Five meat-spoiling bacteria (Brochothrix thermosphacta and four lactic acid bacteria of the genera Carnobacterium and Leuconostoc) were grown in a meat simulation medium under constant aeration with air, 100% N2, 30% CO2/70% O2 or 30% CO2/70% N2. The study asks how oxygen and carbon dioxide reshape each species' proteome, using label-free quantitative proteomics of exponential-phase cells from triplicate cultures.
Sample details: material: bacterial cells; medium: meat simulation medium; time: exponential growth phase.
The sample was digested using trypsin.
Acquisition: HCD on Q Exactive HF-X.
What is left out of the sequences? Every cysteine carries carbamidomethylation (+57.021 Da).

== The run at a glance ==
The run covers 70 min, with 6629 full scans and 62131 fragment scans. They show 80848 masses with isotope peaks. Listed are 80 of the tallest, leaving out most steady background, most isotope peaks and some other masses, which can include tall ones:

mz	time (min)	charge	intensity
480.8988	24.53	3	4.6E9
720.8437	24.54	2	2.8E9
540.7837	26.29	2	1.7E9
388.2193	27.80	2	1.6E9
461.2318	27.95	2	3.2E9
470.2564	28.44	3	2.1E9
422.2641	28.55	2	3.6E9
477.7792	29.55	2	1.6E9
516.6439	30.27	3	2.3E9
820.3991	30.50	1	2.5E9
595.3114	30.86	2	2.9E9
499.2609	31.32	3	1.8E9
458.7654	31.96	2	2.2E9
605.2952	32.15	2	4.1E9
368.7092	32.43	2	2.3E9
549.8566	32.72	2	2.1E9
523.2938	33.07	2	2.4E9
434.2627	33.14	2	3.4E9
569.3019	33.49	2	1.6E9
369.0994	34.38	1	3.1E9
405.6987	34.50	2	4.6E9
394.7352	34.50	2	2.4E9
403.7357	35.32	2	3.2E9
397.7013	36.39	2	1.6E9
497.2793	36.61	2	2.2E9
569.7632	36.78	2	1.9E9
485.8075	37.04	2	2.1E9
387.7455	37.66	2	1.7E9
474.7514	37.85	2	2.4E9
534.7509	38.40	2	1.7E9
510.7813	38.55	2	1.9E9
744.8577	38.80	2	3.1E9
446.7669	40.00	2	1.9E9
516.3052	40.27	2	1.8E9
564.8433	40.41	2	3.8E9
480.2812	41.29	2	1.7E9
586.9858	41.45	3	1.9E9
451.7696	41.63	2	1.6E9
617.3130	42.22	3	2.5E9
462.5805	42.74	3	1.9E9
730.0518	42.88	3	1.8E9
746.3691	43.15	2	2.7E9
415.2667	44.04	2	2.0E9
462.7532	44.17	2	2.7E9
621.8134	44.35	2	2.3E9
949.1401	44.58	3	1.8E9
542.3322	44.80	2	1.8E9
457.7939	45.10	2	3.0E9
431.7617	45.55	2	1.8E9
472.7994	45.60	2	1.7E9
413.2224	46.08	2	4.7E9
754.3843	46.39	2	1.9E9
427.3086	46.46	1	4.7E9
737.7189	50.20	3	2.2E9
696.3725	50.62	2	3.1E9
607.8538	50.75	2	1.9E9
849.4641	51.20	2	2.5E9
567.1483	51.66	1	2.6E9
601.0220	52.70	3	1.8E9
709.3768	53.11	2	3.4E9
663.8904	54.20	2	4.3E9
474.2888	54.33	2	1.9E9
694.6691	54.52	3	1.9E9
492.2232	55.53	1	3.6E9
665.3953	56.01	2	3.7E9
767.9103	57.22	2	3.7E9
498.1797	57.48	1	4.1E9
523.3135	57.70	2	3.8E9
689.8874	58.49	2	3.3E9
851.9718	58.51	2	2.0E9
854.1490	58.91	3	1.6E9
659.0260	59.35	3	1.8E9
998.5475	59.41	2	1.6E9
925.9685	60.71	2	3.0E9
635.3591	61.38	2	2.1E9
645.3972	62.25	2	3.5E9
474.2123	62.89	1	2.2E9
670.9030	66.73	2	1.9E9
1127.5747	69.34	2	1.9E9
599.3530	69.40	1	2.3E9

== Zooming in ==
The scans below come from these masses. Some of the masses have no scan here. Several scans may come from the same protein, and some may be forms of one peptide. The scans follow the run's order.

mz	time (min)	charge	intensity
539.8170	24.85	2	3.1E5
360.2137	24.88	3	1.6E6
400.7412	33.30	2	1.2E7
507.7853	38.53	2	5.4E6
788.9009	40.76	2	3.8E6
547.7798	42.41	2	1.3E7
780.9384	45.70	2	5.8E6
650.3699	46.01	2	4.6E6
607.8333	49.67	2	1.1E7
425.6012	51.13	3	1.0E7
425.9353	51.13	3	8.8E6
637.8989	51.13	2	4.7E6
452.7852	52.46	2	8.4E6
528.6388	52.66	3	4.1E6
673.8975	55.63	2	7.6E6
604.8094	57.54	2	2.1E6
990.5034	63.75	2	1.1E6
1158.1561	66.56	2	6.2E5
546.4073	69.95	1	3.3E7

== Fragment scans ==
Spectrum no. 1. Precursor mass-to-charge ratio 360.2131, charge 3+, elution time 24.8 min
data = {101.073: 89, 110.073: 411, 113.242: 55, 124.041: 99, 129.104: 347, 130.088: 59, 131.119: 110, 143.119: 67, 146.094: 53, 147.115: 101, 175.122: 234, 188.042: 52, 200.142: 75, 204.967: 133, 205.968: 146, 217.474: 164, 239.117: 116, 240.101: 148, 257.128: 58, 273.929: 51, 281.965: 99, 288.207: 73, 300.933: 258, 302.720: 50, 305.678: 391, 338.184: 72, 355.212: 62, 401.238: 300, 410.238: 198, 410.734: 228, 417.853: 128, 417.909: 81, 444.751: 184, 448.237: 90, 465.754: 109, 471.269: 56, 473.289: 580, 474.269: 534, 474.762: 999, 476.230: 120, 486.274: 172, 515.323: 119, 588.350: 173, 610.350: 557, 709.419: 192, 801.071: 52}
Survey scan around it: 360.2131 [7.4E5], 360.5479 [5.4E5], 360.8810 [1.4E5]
Assignment: IQQVHGQIR
Confidence: firm
Other candidates: -
Peak identities: immonium Q = 101.073, immonium H = 110.073, y1 = 175.122, internal-QQ = 257.128, y2 = 288.207, y5^2+ = 305.678, y6^2+ = 355.212, y7-NH3^2+ = 410.734, y4 = 473.289, y8-NH3^2+ = 474.762, y5 = 610.350, y6 = 709.419

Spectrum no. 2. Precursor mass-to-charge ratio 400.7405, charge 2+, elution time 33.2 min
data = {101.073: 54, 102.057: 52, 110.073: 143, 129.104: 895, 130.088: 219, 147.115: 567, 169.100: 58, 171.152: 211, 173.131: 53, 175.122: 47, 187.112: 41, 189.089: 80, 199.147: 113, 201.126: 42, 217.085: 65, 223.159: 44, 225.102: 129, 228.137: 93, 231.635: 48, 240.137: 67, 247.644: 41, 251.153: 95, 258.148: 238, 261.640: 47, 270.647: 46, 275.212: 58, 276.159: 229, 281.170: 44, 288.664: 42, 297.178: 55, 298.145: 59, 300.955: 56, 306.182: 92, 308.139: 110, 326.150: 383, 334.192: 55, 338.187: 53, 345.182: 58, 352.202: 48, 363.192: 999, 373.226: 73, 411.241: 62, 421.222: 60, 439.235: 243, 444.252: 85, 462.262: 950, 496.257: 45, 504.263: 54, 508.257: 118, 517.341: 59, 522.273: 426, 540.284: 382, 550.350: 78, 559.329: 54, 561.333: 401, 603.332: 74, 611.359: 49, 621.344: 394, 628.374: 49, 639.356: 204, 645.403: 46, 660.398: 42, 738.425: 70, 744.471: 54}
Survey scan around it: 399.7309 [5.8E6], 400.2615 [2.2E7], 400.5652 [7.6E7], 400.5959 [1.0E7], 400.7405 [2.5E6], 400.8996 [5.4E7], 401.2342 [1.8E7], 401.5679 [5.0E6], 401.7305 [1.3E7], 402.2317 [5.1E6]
Assignment: unassigned

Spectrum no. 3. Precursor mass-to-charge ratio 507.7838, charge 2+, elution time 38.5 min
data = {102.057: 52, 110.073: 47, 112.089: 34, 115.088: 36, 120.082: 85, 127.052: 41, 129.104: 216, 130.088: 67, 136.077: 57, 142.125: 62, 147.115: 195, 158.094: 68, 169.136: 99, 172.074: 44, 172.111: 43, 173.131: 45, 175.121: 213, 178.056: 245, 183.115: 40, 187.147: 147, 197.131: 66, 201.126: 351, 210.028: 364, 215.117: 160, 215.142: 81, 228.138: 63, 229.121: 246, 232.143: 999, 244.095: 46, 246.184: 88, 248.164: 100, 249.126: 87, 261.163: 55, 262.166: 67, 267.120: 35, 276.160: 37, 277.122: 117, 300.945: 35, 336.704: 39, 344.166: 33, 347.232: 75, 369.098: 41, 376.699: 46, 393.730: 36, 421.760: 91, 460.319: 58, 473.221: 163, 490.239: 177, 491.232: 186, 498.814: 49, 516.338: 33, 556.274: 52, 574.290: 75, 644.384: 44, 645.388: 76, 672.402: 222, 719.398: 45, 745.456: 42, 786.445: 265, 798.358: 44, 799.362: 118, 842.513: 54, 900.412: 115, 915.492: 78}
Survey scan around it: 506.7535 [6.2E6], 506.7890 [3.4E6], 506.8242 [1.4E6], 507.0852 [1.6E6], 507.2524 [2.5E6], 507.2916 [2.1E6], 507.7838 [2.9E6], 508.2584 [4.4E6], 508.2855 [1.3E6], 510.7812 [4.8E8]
Assignment: VENPDISLK
Confidence: firm
Other candidates: -
Peak identities: immonium E = 102.057, y1-H2O = 129.104, y1-NH3 = 130.088, y1 = 147.115, a2 = 201.126, b2 = 229.121, y6^2+ = 336.704, y3 = 347.232, y7^2+ = 393.730, y4 = 460.319, y6 = 672.402, y7 = 786.445, y8 = 915.492

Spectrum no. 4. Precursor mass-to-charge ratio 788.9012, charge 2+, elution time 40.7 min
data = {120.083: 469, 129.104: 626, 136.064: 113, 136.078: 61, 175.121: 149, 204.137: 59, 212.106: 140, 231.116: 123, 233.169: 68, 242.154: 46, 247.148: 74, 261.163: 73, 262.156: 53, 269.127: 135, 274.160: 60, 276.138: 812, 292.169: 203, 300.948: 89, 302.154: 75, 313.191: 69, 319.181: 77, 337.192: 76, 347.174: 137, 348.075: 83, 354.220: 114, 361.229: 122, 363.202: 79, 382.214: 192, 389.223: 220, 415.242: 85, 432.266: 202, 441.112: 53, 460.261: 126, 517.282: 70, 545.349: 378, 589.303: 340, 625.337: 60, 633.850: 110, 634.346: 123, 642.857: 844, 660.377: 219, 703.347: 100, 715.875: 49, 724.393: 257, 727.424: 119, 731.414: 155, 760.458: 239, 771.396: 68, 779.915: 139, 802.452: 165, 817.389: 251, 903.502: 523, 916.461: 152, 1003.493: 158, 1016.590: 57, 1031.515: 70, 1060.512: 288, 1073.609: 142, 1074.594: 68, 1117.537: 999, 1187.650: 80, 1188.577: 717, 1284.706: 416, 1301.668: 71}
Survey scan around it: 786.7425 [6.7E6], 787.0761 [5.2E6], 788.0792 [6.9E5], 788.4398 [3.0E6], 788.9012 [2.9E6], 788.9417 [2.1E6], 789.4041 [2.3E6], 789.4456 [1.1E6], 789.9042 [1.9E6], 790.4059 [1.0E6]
Assignment: GAFLAGGSVNNPETSR
Confidence: firm
Other candidates: -
Peak identities: immonium F = 120.083, y1 = 175.121, internal-NP = 212.106, internal-FL-CO = 233.169, internal-LAG = 242.154, internal-FL = 261.163, y2 = 262.156, b3 = 276.138, a4 = 361.229, y3 = 363.202, b4 = 389.223, a5 = 432.266, b5 = 460.261, b6 = 517.282, y5 = 589.303, y6 = 703.347, y7 = 817.389, y8 = 916.461, y9 = 1003.493, y10 = 1060.512, y11 = 1117.537, y12 = 1188.577, y13 = 1301.668

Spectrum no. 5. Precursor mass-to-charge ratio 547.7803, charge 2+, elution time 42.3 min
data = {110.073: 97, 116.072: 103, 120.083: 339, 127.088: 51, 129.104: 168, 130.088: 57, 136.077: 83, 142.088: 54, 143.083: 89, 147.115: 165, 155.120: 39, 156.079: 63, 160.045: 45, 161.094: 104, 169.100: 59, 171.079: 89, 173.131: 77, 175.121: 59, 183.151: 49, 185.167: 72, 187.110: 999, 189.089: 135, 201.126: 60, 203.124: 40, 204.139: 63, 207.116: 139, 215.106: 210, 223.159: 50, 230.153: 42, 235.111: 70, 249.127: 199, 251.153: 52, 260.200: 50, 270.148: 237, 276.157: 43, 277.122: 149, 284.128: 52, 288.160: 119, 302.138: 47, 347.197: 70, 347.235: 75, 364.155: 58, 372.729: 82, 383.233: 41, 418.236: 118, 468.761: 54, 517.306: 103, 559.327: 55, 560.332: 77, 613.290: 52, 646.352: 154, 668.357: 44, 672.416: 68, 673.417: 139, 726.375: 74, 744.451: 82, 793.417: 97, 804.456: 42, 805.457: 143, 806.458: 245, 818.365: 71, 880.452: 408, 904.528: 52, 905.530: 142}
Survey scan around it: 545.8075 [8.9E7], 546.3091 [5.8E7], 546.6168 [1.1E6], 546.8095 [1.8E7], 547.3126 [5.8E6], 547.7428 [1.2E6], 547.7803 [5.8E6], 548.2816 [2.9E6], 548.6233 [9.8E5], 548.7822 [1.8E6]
Assignment: DVSFEVAAEK
Confidence: firm
Other candidates: -
Peak identities: immonium F = 120.083, y1-H2O = 129.104, y1-NH3 = 130.088, y1 = 147.115, a2 = 187.110, b2 = 215.106, y2 = 276.157, b3-H2O = 284.128, b3 = 302.138, y3 = 347.197, internal-SFE = 364.155, y4 = 418.236, y5 = 517.306, y6 = 646.352, y7 = 793.417, y8 = 880.452

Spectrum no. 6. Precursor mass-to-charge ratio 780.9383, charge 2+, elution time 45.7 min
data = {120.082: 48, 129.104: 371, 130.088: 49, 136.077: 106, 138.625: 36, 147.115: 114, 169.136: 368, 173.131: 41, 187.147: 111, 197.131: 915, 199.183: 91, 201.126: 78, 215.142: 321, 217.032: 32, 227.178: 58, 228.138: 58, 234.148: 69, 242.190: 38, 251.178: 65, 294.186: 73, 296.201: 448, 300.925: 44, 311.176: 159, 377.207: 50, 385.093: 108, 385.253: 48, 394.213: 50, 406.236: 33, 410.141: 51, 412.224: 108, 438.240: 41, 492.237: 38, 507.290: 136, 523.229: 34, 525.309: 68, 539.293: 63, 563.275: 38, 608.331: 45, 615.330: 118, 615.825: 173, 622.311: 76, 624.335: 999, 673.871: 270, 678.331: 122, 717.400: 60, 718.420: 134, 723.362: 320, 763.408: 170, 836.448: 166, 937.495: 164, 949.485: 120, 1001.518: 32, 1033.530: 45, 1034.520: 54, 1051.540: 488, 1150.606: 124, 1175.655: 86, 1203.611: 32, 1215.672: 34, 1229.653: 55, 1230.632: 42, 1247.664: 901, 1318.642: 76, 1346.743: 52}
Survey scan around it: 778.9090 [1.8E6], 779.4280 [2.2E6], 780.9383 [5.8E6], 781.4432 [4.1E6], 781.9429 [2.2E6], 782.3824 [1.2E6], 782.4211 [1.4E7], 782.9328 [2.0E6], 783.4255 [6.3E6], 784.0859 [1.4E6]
Assignment: ITVPVNTITDTTASK
Confidence: firm
Other candidates: -
Peak identities: y1-H2O = 129.104, y1-NH3 = 130.088, y1 = 147.115, internal-TV-CO = 173.131, a2 = 187.147, b2-H2O = 197.131, internal-TV = 201.126, b2 = 215.142, y2 = 234.148, b3-H2O = 296.201, internal-PVN = 311.176, y4 = 406.236, internal-PVNT = 412.224, internal-PVNTI = 525.309, y12-H2O^2+ = 615.330, y12-NH3^2+ = 615.825, y6 = 622.311, y12^2+ = 624.335, y13^2+ = 673.871, y7 = 723.362, y8 = 836.448, y9 = 937.495, y10-H2O = 1033.530, y10-NH3 = 1034.520, y10 = 1051.540, y11 = 1150.606, y12-H2O = 1229.653, y12-NH3 = 1230.632, y12 = 1247.664, y13 = 1346.743

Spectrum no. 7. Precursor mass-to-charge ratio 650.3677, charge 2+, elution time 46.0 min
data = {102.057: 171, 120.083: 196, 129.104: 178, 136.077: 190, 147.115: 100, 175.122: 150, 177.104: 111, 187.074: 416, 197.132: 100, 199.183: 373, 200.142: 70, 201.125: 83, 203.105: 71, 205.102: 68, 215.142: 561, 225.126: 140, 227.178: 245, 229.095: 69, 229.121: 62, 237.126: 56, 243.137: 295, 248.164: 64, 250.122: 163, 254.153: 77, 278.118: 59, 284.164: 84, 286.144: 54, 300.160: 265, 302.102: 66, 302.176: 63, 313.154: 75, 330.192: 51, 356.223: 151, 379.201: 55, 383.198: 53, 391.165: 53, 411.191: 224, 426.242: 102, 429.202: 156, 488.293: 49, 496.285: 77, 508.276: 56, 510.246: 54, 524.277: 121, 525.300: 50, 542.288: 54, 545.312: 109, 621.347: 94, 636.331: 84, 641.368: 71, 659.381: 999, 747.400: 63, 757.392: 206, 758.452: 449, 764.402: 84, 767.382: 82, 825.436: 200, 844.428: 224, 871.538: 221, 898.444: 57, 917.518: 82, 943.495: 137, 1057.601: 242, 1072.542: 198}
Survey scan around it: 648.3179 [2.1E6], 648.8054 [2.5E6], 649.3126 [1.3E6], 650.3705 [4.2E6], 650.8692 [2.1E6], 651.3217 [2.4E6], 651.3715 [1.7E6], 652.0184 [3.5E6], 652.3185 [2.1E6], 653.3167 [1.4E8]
Assignment: ELGEIVPSGAISK
Confidence: firm
Other candidates: -
Peak identities: a1 = 102.057, y1-H2O = 129.104, y1 = 147.115, internal-GE = 187.074, internal-VP = 197.132, internal-IS = 201.125, a2 = 215.142, b2-H2O = 225.126, b2 = 243.137, internal-VPS = 284.164, b3 = 300.160, internal-PSGA = 313.154, y7^2+ = 330.192, b4-H2O = 411.191, internal-PSGAI = 426.242, b4 = 429.202, b5-H2O = 524.277, b5 = 542.288, p-H2O^2+ = 641.368, y7 = 659.381, y8 = 758.452, b8 = 825.436, y9 = 871.538, y11 = 1057.601

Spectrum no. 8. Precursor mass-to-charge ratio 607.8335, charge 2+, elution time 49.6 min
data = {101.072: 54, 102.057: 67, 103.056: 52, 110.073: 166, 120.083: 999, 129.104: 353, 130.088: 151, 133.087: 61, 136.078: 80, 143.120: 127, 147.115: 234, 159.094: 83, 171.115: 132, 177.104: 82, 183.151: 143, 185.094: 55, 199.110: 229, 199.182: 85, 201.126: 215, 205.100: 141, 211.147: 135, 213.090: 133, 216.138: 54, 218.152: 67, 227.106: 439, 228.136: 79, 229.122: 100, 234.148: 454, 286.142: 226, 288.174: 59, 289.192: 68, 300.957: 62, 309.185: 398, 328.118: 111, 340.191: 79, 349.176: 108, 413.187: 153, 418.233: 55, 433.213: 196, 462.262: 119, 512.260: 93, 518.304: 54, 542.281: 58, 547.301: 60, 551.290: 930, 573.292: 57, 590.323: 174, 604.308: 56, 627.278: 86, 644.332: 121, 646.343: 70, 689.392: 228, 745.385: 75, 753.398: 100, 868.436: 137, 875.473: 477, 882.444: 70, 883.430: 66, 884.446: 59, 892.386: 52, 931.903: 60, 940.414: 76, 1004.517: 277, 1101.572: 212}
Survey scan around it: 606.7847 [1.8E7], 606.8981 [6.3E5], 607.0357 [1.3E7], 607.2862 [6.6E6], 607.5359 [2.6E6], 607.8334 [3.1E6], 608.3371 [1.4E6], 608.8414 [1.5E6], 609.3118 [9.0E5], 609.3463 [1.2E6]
Assignment: IPEWVQIDSK
Confidence: firm
Other candidates: -
Peak identities: immonium Q = 101.072, immonium E = 102.057, y1-H2O = 129.104, y1-NH3 = 130.088, y1 = 147.115, immonium W = 159.094, a2 = 183.151, b2 = 211.147, y2-H2O = 216.138, y2 = 234.148, b3 = 340.191, y3 = 349.176, internal-PEW = 413.187, y4 = 462.262, internal-PEWV = 512.260, y9-H2O^2+ = 542.281, y9^2+ = 551.290, y5-NH3 = 573.292, y5 = 590.323, y6 = 689.392, b6 = 753.398, y7 = 875.473, y8 = 1004.517, y9 = 1101.572

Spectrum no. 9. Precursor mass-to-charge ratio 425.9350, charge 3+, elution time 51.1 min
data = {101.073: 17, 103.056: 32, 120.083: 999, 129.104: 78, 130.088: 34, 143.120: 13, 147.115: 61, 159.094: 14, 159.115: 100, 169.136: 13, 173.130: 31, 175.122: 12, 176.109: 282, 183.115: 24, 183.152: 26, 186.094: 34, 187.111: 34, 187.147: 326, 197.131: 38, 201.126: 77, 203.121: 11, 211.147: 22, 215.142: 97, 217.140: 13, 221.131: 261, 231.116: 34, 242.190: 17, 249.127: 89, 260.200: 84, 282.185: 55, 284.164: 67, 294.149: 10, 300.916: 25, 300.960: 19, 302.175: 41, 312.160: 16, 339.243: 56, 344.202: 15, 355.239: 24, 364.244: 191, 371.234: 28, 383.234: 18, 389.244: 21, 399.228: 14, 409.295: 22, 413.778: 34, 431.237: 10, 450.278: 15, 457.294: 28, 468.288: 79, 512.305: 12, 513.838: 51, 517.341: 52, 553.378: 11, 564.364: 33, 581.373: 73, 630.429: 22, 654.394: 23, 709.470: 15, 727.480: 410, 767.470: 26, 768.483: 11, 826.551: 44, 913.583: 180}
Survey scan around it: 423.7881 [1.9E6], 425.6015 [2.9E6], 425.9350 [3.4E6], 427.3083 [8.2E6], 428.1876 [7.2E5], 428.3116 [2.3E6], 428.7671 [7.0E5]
Assignment: FTISVPLKEIK selected as M+1
Confidence: firm
Other candidates: -
Peak identities: immonium F = 120.083, y1-H2O = 129.104, y1-NH3 = 130.088, y1 = 147.115, internal-SV-CO = 159.115, internal-VP-CO = 169.136, internal-IS-CO = 173.130, internal-IS-H2O = 183.115, internal-PL-CO = 183.152, internal-SV = 187.111, internal-TI-CO = 187.147, internal-VP = 197.131, internal-IS = 201.126, internal-PL = 211.147, internal-TI = 215.142, a2 = 221.131, b2-H2O = 231.116, y2-H2O = 242.190, b2 = 249.127, y2 = 260.200, internal-SVP = 284.164, internal-TIS = 302.175, internal-PLK = 339.243, b3-H2O = 344.202, y6-H2O^2+ = 355.239, y6^2+ = 364.244, y3-H2O = 371.234, y3 = 389.244, y7^2+ = 413.778, b4-H2O = 431.237, y8^2+ = 457.294, internal-PLKE = 468.288, y9^2+ = 513.838, y4 = 517.341, y10^2+ = 564.364, internal-PLKEI = 581.373, y5 = 630.429, y6-H2O = 709.470, y6 = 727.480, y7 = 826.551, y8 = 913.583

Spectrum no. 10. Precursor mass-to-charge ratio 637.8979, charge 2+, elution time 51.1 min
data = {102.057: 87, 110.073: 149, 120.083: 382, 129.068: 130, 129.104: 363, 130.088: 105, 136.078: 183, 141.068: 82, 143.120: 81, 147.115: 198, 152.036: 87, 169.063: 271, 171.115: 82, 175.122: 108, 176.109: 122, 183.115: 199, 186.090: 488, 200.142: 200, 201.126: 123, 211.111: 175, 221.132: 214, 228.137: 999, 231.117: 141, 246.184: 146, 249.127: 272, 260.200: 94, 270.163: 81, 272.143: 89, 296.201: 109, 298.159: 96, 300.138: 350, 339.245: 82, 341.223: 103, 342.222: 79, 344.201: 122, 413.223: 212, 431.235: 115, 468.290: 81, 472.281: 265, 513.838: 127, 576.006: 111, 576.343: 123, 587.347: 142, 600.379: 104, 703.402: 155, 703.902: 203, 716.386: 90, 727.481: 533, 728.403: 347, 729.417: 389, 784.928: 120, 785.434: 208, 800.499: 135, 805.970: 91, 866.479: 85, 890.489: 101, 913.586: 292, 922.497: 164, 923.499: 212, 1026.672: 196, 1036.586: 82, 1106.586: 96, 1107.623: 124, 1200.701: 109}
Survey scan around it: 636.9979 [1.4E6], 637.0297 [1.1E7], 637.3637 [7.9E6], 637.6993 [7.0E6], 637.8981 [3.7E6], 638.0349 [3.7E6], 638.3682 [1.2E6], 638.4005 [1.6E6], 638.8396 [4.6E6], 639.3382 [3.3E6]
Assignment: FTISVPLKEIK
Confidence: firm
Other candidates: -
Peak identities: immonium E = 102.057, immonium F = 120.083, y1-H2O = 129.104, y1-NH3 = 130.088, y1 = 147.115, a2 = 221.132, b2-H2O = 231.117, b2 = 249.127, y2 = 260.200, internal-PLK = 339.245, b3-H2O = 344.201, b4-H2O = 431.235, internal-PLKE = 468.290, y9^2+ = 513.838, y6 = 727.481, y8 = 913.586, y9 = 1026.672

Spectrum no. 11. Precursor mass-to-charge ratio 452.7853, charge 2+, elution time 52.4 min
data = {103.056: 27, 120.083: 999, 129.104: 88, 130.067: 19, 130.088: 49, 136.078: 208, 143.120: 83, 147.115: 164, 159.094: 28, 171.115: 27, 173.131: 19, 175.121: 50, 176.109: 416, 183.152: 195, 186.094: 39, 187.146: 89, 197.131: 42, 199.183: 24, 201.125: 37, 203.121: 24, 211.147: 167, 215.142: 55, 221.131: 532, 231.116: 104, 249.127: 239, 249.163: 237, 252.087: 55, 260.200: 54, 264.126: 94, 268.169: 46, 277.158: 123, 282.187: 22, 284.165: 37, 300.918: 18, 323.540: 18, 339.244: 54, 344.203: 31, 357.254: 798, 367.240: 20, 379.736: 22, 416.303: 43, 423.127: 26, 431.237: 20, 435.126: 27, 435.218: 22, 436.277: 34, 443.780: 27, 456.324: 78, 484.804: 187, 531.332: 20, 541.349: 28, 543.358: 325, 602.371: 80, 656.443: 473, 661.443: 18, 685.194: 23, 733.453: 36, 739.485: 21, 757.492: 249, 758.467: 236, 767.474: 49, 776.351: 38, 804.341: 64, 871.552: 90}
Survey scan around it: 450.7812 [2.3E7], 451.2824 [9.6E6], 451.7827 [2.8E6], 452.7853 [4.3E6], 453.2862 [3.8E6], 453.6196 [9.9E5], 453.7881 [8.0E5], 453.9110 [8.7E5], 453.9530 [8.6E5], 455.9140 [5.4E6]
Compared with scan 10, the neutral mass is about 370.23 Da lighter. Recurring here: that scan's b2, y1 and y2. Moved by the same mass: scan 10's y6 to 357.254 (y3 here), y8 to 543.358 (y5 here), y9 to 656.443 (y6 here).
Assignment: FTISVPLK
Confidence: firm
Other candidates: -
Peak identities: immonium F = 120.083, y1-H2O = 129.104, y1-NH3 = 130.088, y1 = 147.115, internal-IS-CO = 173.131, internal-PL-CO = 183.152, internal-TI-CO = 187.146, internal-VP = 197.131, internal-IS = 201.125, internal-PL = 211.147, internal-TI = 215.142, a2 = 221.131, b2-H2O = 231.116, b2 = 249.127, y2 = 260.200, internal-SVP = 284.165, y3-H2O = 339.244, b3-H2O = 344.203, y3 = 357.254, b4-H2O = 431.237, p-H2O^2+ = 443.780, y4 = 456.324, y5 = 543.358, y6 = 656.443, y7-H2O = 739.485, y7 = 757.492

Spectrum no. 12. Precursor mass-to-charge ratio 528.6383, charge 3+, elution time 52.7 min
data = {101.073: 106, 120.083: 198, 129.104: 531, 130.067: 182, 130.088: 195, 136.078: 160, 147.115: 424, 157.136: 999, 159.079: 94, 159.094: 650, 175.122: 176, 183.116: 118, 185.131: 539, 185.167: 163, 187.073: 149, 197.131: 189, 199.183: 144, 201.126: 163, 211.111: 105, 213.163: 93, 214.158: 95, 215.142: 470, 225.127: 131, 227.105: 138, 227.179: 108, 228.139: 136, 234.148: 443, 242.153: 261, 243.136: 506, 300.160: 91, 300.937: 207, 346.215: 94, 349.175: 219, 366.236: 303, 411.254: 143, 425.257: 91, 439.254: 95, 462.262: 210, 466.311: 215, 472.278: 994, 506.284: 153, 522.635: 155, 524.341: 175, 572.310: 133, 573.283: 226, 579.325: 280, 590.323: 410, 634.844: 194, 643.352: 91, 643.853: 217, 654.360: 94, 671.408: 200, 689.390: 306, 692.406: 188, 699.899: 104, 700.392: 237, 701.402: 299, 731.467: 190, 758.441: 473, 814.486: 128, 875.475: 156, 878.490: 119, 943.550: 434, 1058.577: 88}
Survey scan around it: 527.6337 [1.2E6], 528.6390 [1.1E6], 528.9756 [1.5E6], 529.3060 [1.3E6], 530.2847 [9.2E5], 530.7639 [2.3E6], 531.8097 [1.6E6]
Compared with scan 8, this peptide measures about 369.24 Da heavier. Shared peaks include that scan's y1, y2, y3, y4, y5, y6 and y7.
Assignment: QLKIPEWVQIDSK
Confidence: firm
Other candidates: -
Peak identities: a1 = 101.073, y1-H2O = 129.104, y1-NH3 = 130.088, y1 = 147.115, immonium W = 159.094, a2 = 214.158, b2-NH3 = 225.127, y2 = 234.148, b2 = 242.153, b6-H2O^2+ = 346.215, y3 = 349.175, b7-H2O^2+ = 439.254, y4 = 462.262, b4-NH3 = 466.311, p-H2O^3+ = 522.635, y5-H2O = 572.310, y5 = 590.323, y6 = 689.390, b6-NH3 = 692.406, y7 = 875.475, b7-NH3 = 878.490

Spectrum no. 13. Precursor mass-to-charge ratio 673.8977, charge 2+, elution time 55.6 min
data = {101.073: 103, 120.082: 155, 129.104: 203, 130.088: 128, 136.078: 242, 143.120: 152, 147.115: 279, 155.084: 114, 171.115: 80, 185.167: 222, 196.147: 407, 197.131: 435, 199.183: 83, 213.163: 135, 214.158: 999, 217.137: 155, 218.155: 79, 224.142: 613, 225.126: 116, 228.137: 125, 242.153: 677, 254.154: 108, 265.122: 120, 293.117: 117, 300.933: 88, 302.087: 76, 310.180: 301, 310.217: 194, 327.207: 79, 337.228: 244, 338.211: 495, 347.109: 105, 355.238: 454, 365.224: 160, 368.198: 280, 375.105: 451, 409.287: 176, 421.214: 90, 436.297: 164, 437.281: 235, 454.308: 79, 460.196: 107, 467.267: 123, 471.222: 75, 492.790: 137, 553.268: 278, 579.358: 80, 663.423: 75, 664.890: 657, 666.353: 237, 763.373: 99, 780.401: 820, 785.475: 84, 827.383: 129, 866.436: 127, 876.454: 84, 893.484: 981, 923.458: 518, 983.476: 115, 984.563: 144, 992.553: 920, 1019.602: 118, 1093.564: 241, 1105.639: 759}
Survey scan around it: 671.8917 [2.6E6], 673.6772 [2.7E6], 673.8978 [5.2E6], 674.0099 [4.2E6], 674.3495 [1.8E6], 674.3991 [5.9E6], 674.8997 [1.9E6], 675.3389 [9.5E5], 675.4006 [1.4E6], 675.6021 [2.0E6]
Assignment: QLIVLNLNEYK
Confidence: firm
Other candidates: -
Peak identities: a1 = 101.073, y1-H2O = 129.104, y1-NH3 = 130.088, immonium Y = 136.078, y1 = 147.115, internal-IV-CO = 185.167, internal-IV = 213.163, a2 = 214.158, b2-H2O = 224.142, b2-NH3 = 225.126, internal-LN = 228.137, b2 = 242.153, internal-EY-CO = 265.122, internal-EY = 293.117, y2 = 310.180, internal-VLN = 327.207, b3-H2O = 337.228, b3-NH3 = 338.211, b3 = 355.238, y3-H2O = 421.214, b4-H2O = 436.297, b4-NH3 = 437.281, b4 = 454.308, internal-NLNE = 471.222, y4 = 553.268, b6-H2O = 663.423, p-H2O^2+ = 664.890, y5 = 666.353, y6-NH3 = 763.373, y6 = 780.401, y7-NH3 = 876.454, y7 = 893.484, y8 = 992.553, b9-H2O = 1019.602, y9 = 1105.639

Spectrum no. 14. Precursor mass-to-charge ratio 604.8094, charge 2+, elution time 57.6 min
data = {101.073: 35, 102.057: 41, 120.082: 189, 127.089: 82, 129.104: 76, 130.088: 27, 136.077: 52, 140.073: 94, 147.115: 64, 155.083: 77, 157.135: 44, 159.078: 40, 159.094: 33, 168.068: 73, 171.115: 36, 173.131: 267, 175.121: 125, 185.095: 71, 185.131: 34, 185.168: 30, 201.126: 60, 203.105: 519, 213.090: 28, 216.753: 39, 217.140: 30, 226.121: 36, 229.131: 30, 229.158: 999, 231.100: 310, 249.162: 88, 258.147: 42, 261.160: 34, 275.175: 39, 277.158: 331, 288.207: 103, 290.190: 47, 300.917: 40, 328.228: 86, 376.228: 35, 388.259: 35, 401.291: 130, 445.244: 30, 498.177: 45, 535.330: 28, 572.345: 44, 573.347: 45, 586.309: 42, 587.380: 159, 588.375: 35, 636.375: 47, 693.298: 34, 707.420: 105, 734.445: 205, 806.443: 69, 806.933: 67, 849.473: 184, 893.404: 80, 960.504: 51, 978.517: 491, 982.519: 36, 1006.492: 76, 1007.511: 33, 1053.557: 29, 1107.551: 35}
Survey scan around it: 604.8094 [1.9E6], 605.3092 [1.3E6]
Assignment: TEEDFWLLR
Confidence: firm
Other candidates: -
Peak identities: immonium E = 102.057, immonium F = 120.082, immonium W = 159.094, y1 = 175.121, a2 = 203.105, b2-H2O = 213.090, b2 = 231.100, y2 = 288.207, y3 = 401.291, y4 = 587.380, y5 = 734.445, y6 = 849.473, y7-H2O = 960.504, y7 = 978.517, y8 = 1107.551

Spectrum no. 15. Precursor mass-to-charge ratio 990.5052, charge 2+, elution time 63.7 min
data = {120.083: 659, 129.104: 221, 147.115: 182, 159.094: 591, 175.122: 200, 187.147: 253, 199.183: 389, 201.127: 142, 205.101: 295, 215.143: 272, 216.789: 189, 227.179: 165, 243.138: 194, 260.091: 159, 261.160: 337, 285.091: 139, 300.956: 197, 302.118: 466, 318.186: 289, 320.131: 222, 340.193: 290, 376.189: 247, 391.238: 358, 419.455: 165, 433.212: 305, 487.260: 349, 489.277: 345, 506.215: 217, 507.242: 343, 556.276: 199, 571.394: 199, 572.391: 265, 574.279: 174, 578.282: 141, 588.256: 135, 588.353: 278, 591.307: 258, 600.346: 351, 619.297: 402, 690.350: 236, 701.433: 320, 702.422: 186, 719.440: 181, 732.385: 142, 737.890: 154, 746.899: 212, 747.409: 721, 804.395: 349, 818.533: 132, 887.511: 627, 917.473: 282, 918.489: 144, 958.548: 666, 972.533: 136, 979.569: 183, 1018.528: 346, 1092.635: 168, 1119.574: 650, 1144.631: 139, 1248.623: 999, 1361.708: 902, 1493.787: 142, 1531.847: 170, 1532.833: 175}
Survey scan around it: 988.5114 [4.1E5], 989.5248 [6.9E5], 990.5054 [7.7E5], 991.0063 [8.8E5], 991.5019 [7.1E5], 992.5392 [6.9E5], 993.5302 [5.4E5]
Assignment: WDFGLIETTLNSGELER
Confidence: firm
Other candidates: -
Peak identities: immonium F = 120.083, immonium W = 159.094, y1 = 175.122, b2 = 302.118, internal-FGL = 318.186, internal-DFG = 320.131, internal-DFGL = 433.212, b4 = 506.215, b5 = 619.297, y6 = 690.350, b6 = 732.385, y7 = 804.395, y8 = 917.473, y9 = 1018.528, y10 = 1119.574, y11 = 1248.623, y12 = 1361.708

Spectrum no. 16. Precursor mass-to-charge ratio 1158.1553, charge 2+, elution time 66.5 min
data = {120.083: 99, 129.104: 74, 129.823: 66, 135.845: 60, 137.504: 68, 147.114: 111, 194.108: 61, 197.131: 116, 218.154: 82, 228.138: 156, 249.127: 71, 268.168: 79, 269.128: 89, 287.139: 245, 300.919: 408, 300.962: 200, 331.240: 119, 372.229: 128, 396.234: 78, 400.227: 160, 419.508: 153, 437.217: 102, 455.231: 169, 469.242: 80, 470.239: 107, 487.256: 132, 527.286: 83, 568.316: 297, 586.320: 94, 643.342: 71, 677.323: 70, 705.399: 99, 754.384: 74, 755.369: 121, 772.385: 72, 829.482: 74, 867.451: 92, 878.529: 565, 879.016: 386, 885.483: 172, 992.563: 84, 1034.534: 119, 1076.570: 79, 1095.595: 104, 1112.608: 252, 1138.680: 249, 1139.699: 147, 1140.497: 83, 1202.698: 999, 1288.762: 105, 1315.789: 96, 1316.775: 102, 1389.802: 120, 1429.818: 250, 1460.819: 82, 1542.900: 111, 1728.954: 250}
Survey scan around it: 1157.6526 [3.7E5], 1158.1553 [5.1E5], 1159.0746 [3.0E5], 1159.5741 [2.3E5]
Assignment: ATNLSVGELNLPITSVM[Oxidation]NLLAK selected as M+1
Confidence: firm
Other candidates: -
Peak identities: y1-H2O = 129.104, y1 = 147.114, y2 = 218.154, internal-NL = 228.138, b3-H2O = 269.128, b3 = 287.139, y3 = 331.240, a4 = 372.229, b4 = 400.227, b5-H2O = 469.242, b5 = 487.256, b6-H2O = 568.316, b6 = 586.320, b7 = 643.342, y6 = 705.399, b8-H2O = 754.384, b8-NH3 = 755.369, b8 = 772.385, b9-H2O = 867.451, b9 = 885.483, y9 = 992.563, b11-NH3 = 1095.595, b11 = 1112.608, y11 = 1202.698, y12 = 1315.789, y13 = 1429.818, y14 = 1542.900, y16 = 1728.954

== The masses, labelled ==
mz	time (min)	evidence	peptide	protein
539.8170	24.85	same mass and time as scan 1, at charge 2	IQQVHGQIR	LysR family transcriptional regulator (A0AAW9JRV8)
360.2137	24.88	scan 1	IQQVHGQIR	LysR family transcriptional regulator (A0AAW9JRV8)
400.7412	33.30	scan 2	unknown	-
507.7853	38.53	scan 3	VENPDISLK	whiA
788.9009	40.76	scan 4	GAFLAGGSVNNPETSR	whiA
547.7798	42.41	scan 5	DVSFEVAAEK	YpmS family protein (A0AAW9K750)
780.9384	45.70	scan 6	ITVPVNTITDTTASK	YpmS family protein (A0AAW9K750)
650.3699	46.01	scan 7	ELGEIVPSGAISK	whiA
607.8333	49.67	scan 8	IPEWVQIDSK	YpmS family protein (A0AAW9K750)
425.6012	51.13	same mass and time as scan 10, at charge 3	FTISVPLKEIK	YpmS family protein (A0AAW9K750)
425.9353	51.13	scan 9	FTISVPLKEIK selected as M+1	YpmS family protein (A0AAW9K750)
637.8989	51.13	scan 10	FTISVPLKEIK	YpmS family protein (A0AAW9K750)
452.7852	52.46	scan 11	FTISVPLK	YpmS family protein (A0AAW9K750)
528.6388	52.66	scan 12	QLKIPEWVQIDSK	YpmS family protein (A0AAW9K750)
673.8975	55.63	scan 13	QLIVLNLNEYK	YpmS family protein (A0AAW9K750)
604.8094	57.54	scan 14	TEEDFWLLR	LysR family transcriptional regulator (A0AAW9JRV8)
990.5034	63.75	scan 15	WDFGLIETTLNSGELER	LysR family transcriptional regulator (A0AAW9JRV8)
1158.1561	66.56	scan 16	ATNLSVGELNLPITSVM[Oxidation]NLLAK selected as M+1	YpmS family protein (A0AAW9K750)
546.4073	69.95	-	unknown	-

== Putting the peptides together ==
- Scans 1, 14 and 15: 3 peptides of LysR family transcriptional regulator (RAK27_06700, A0AAW9JRV8). These scans cover residues 82-90, 141-157 and 171-179 of its 275 residues.
- Scans 3, 4 and 7: 3 peptides of Probable cell division protein WhiA (whiA, A0AAW9JU02). These scans cover residues 129-144 and 268-289 of its 315 residues.
- Scans 5, 6, 8, 9, 10, 11, 12, 13 and 16: 8 peptides of YpmS family protein (RAK27_17815, A0AAW9K750). These scans cover residues 43-57, 61-70, 133-167, 169-179 and 200-210 of its 211 residues.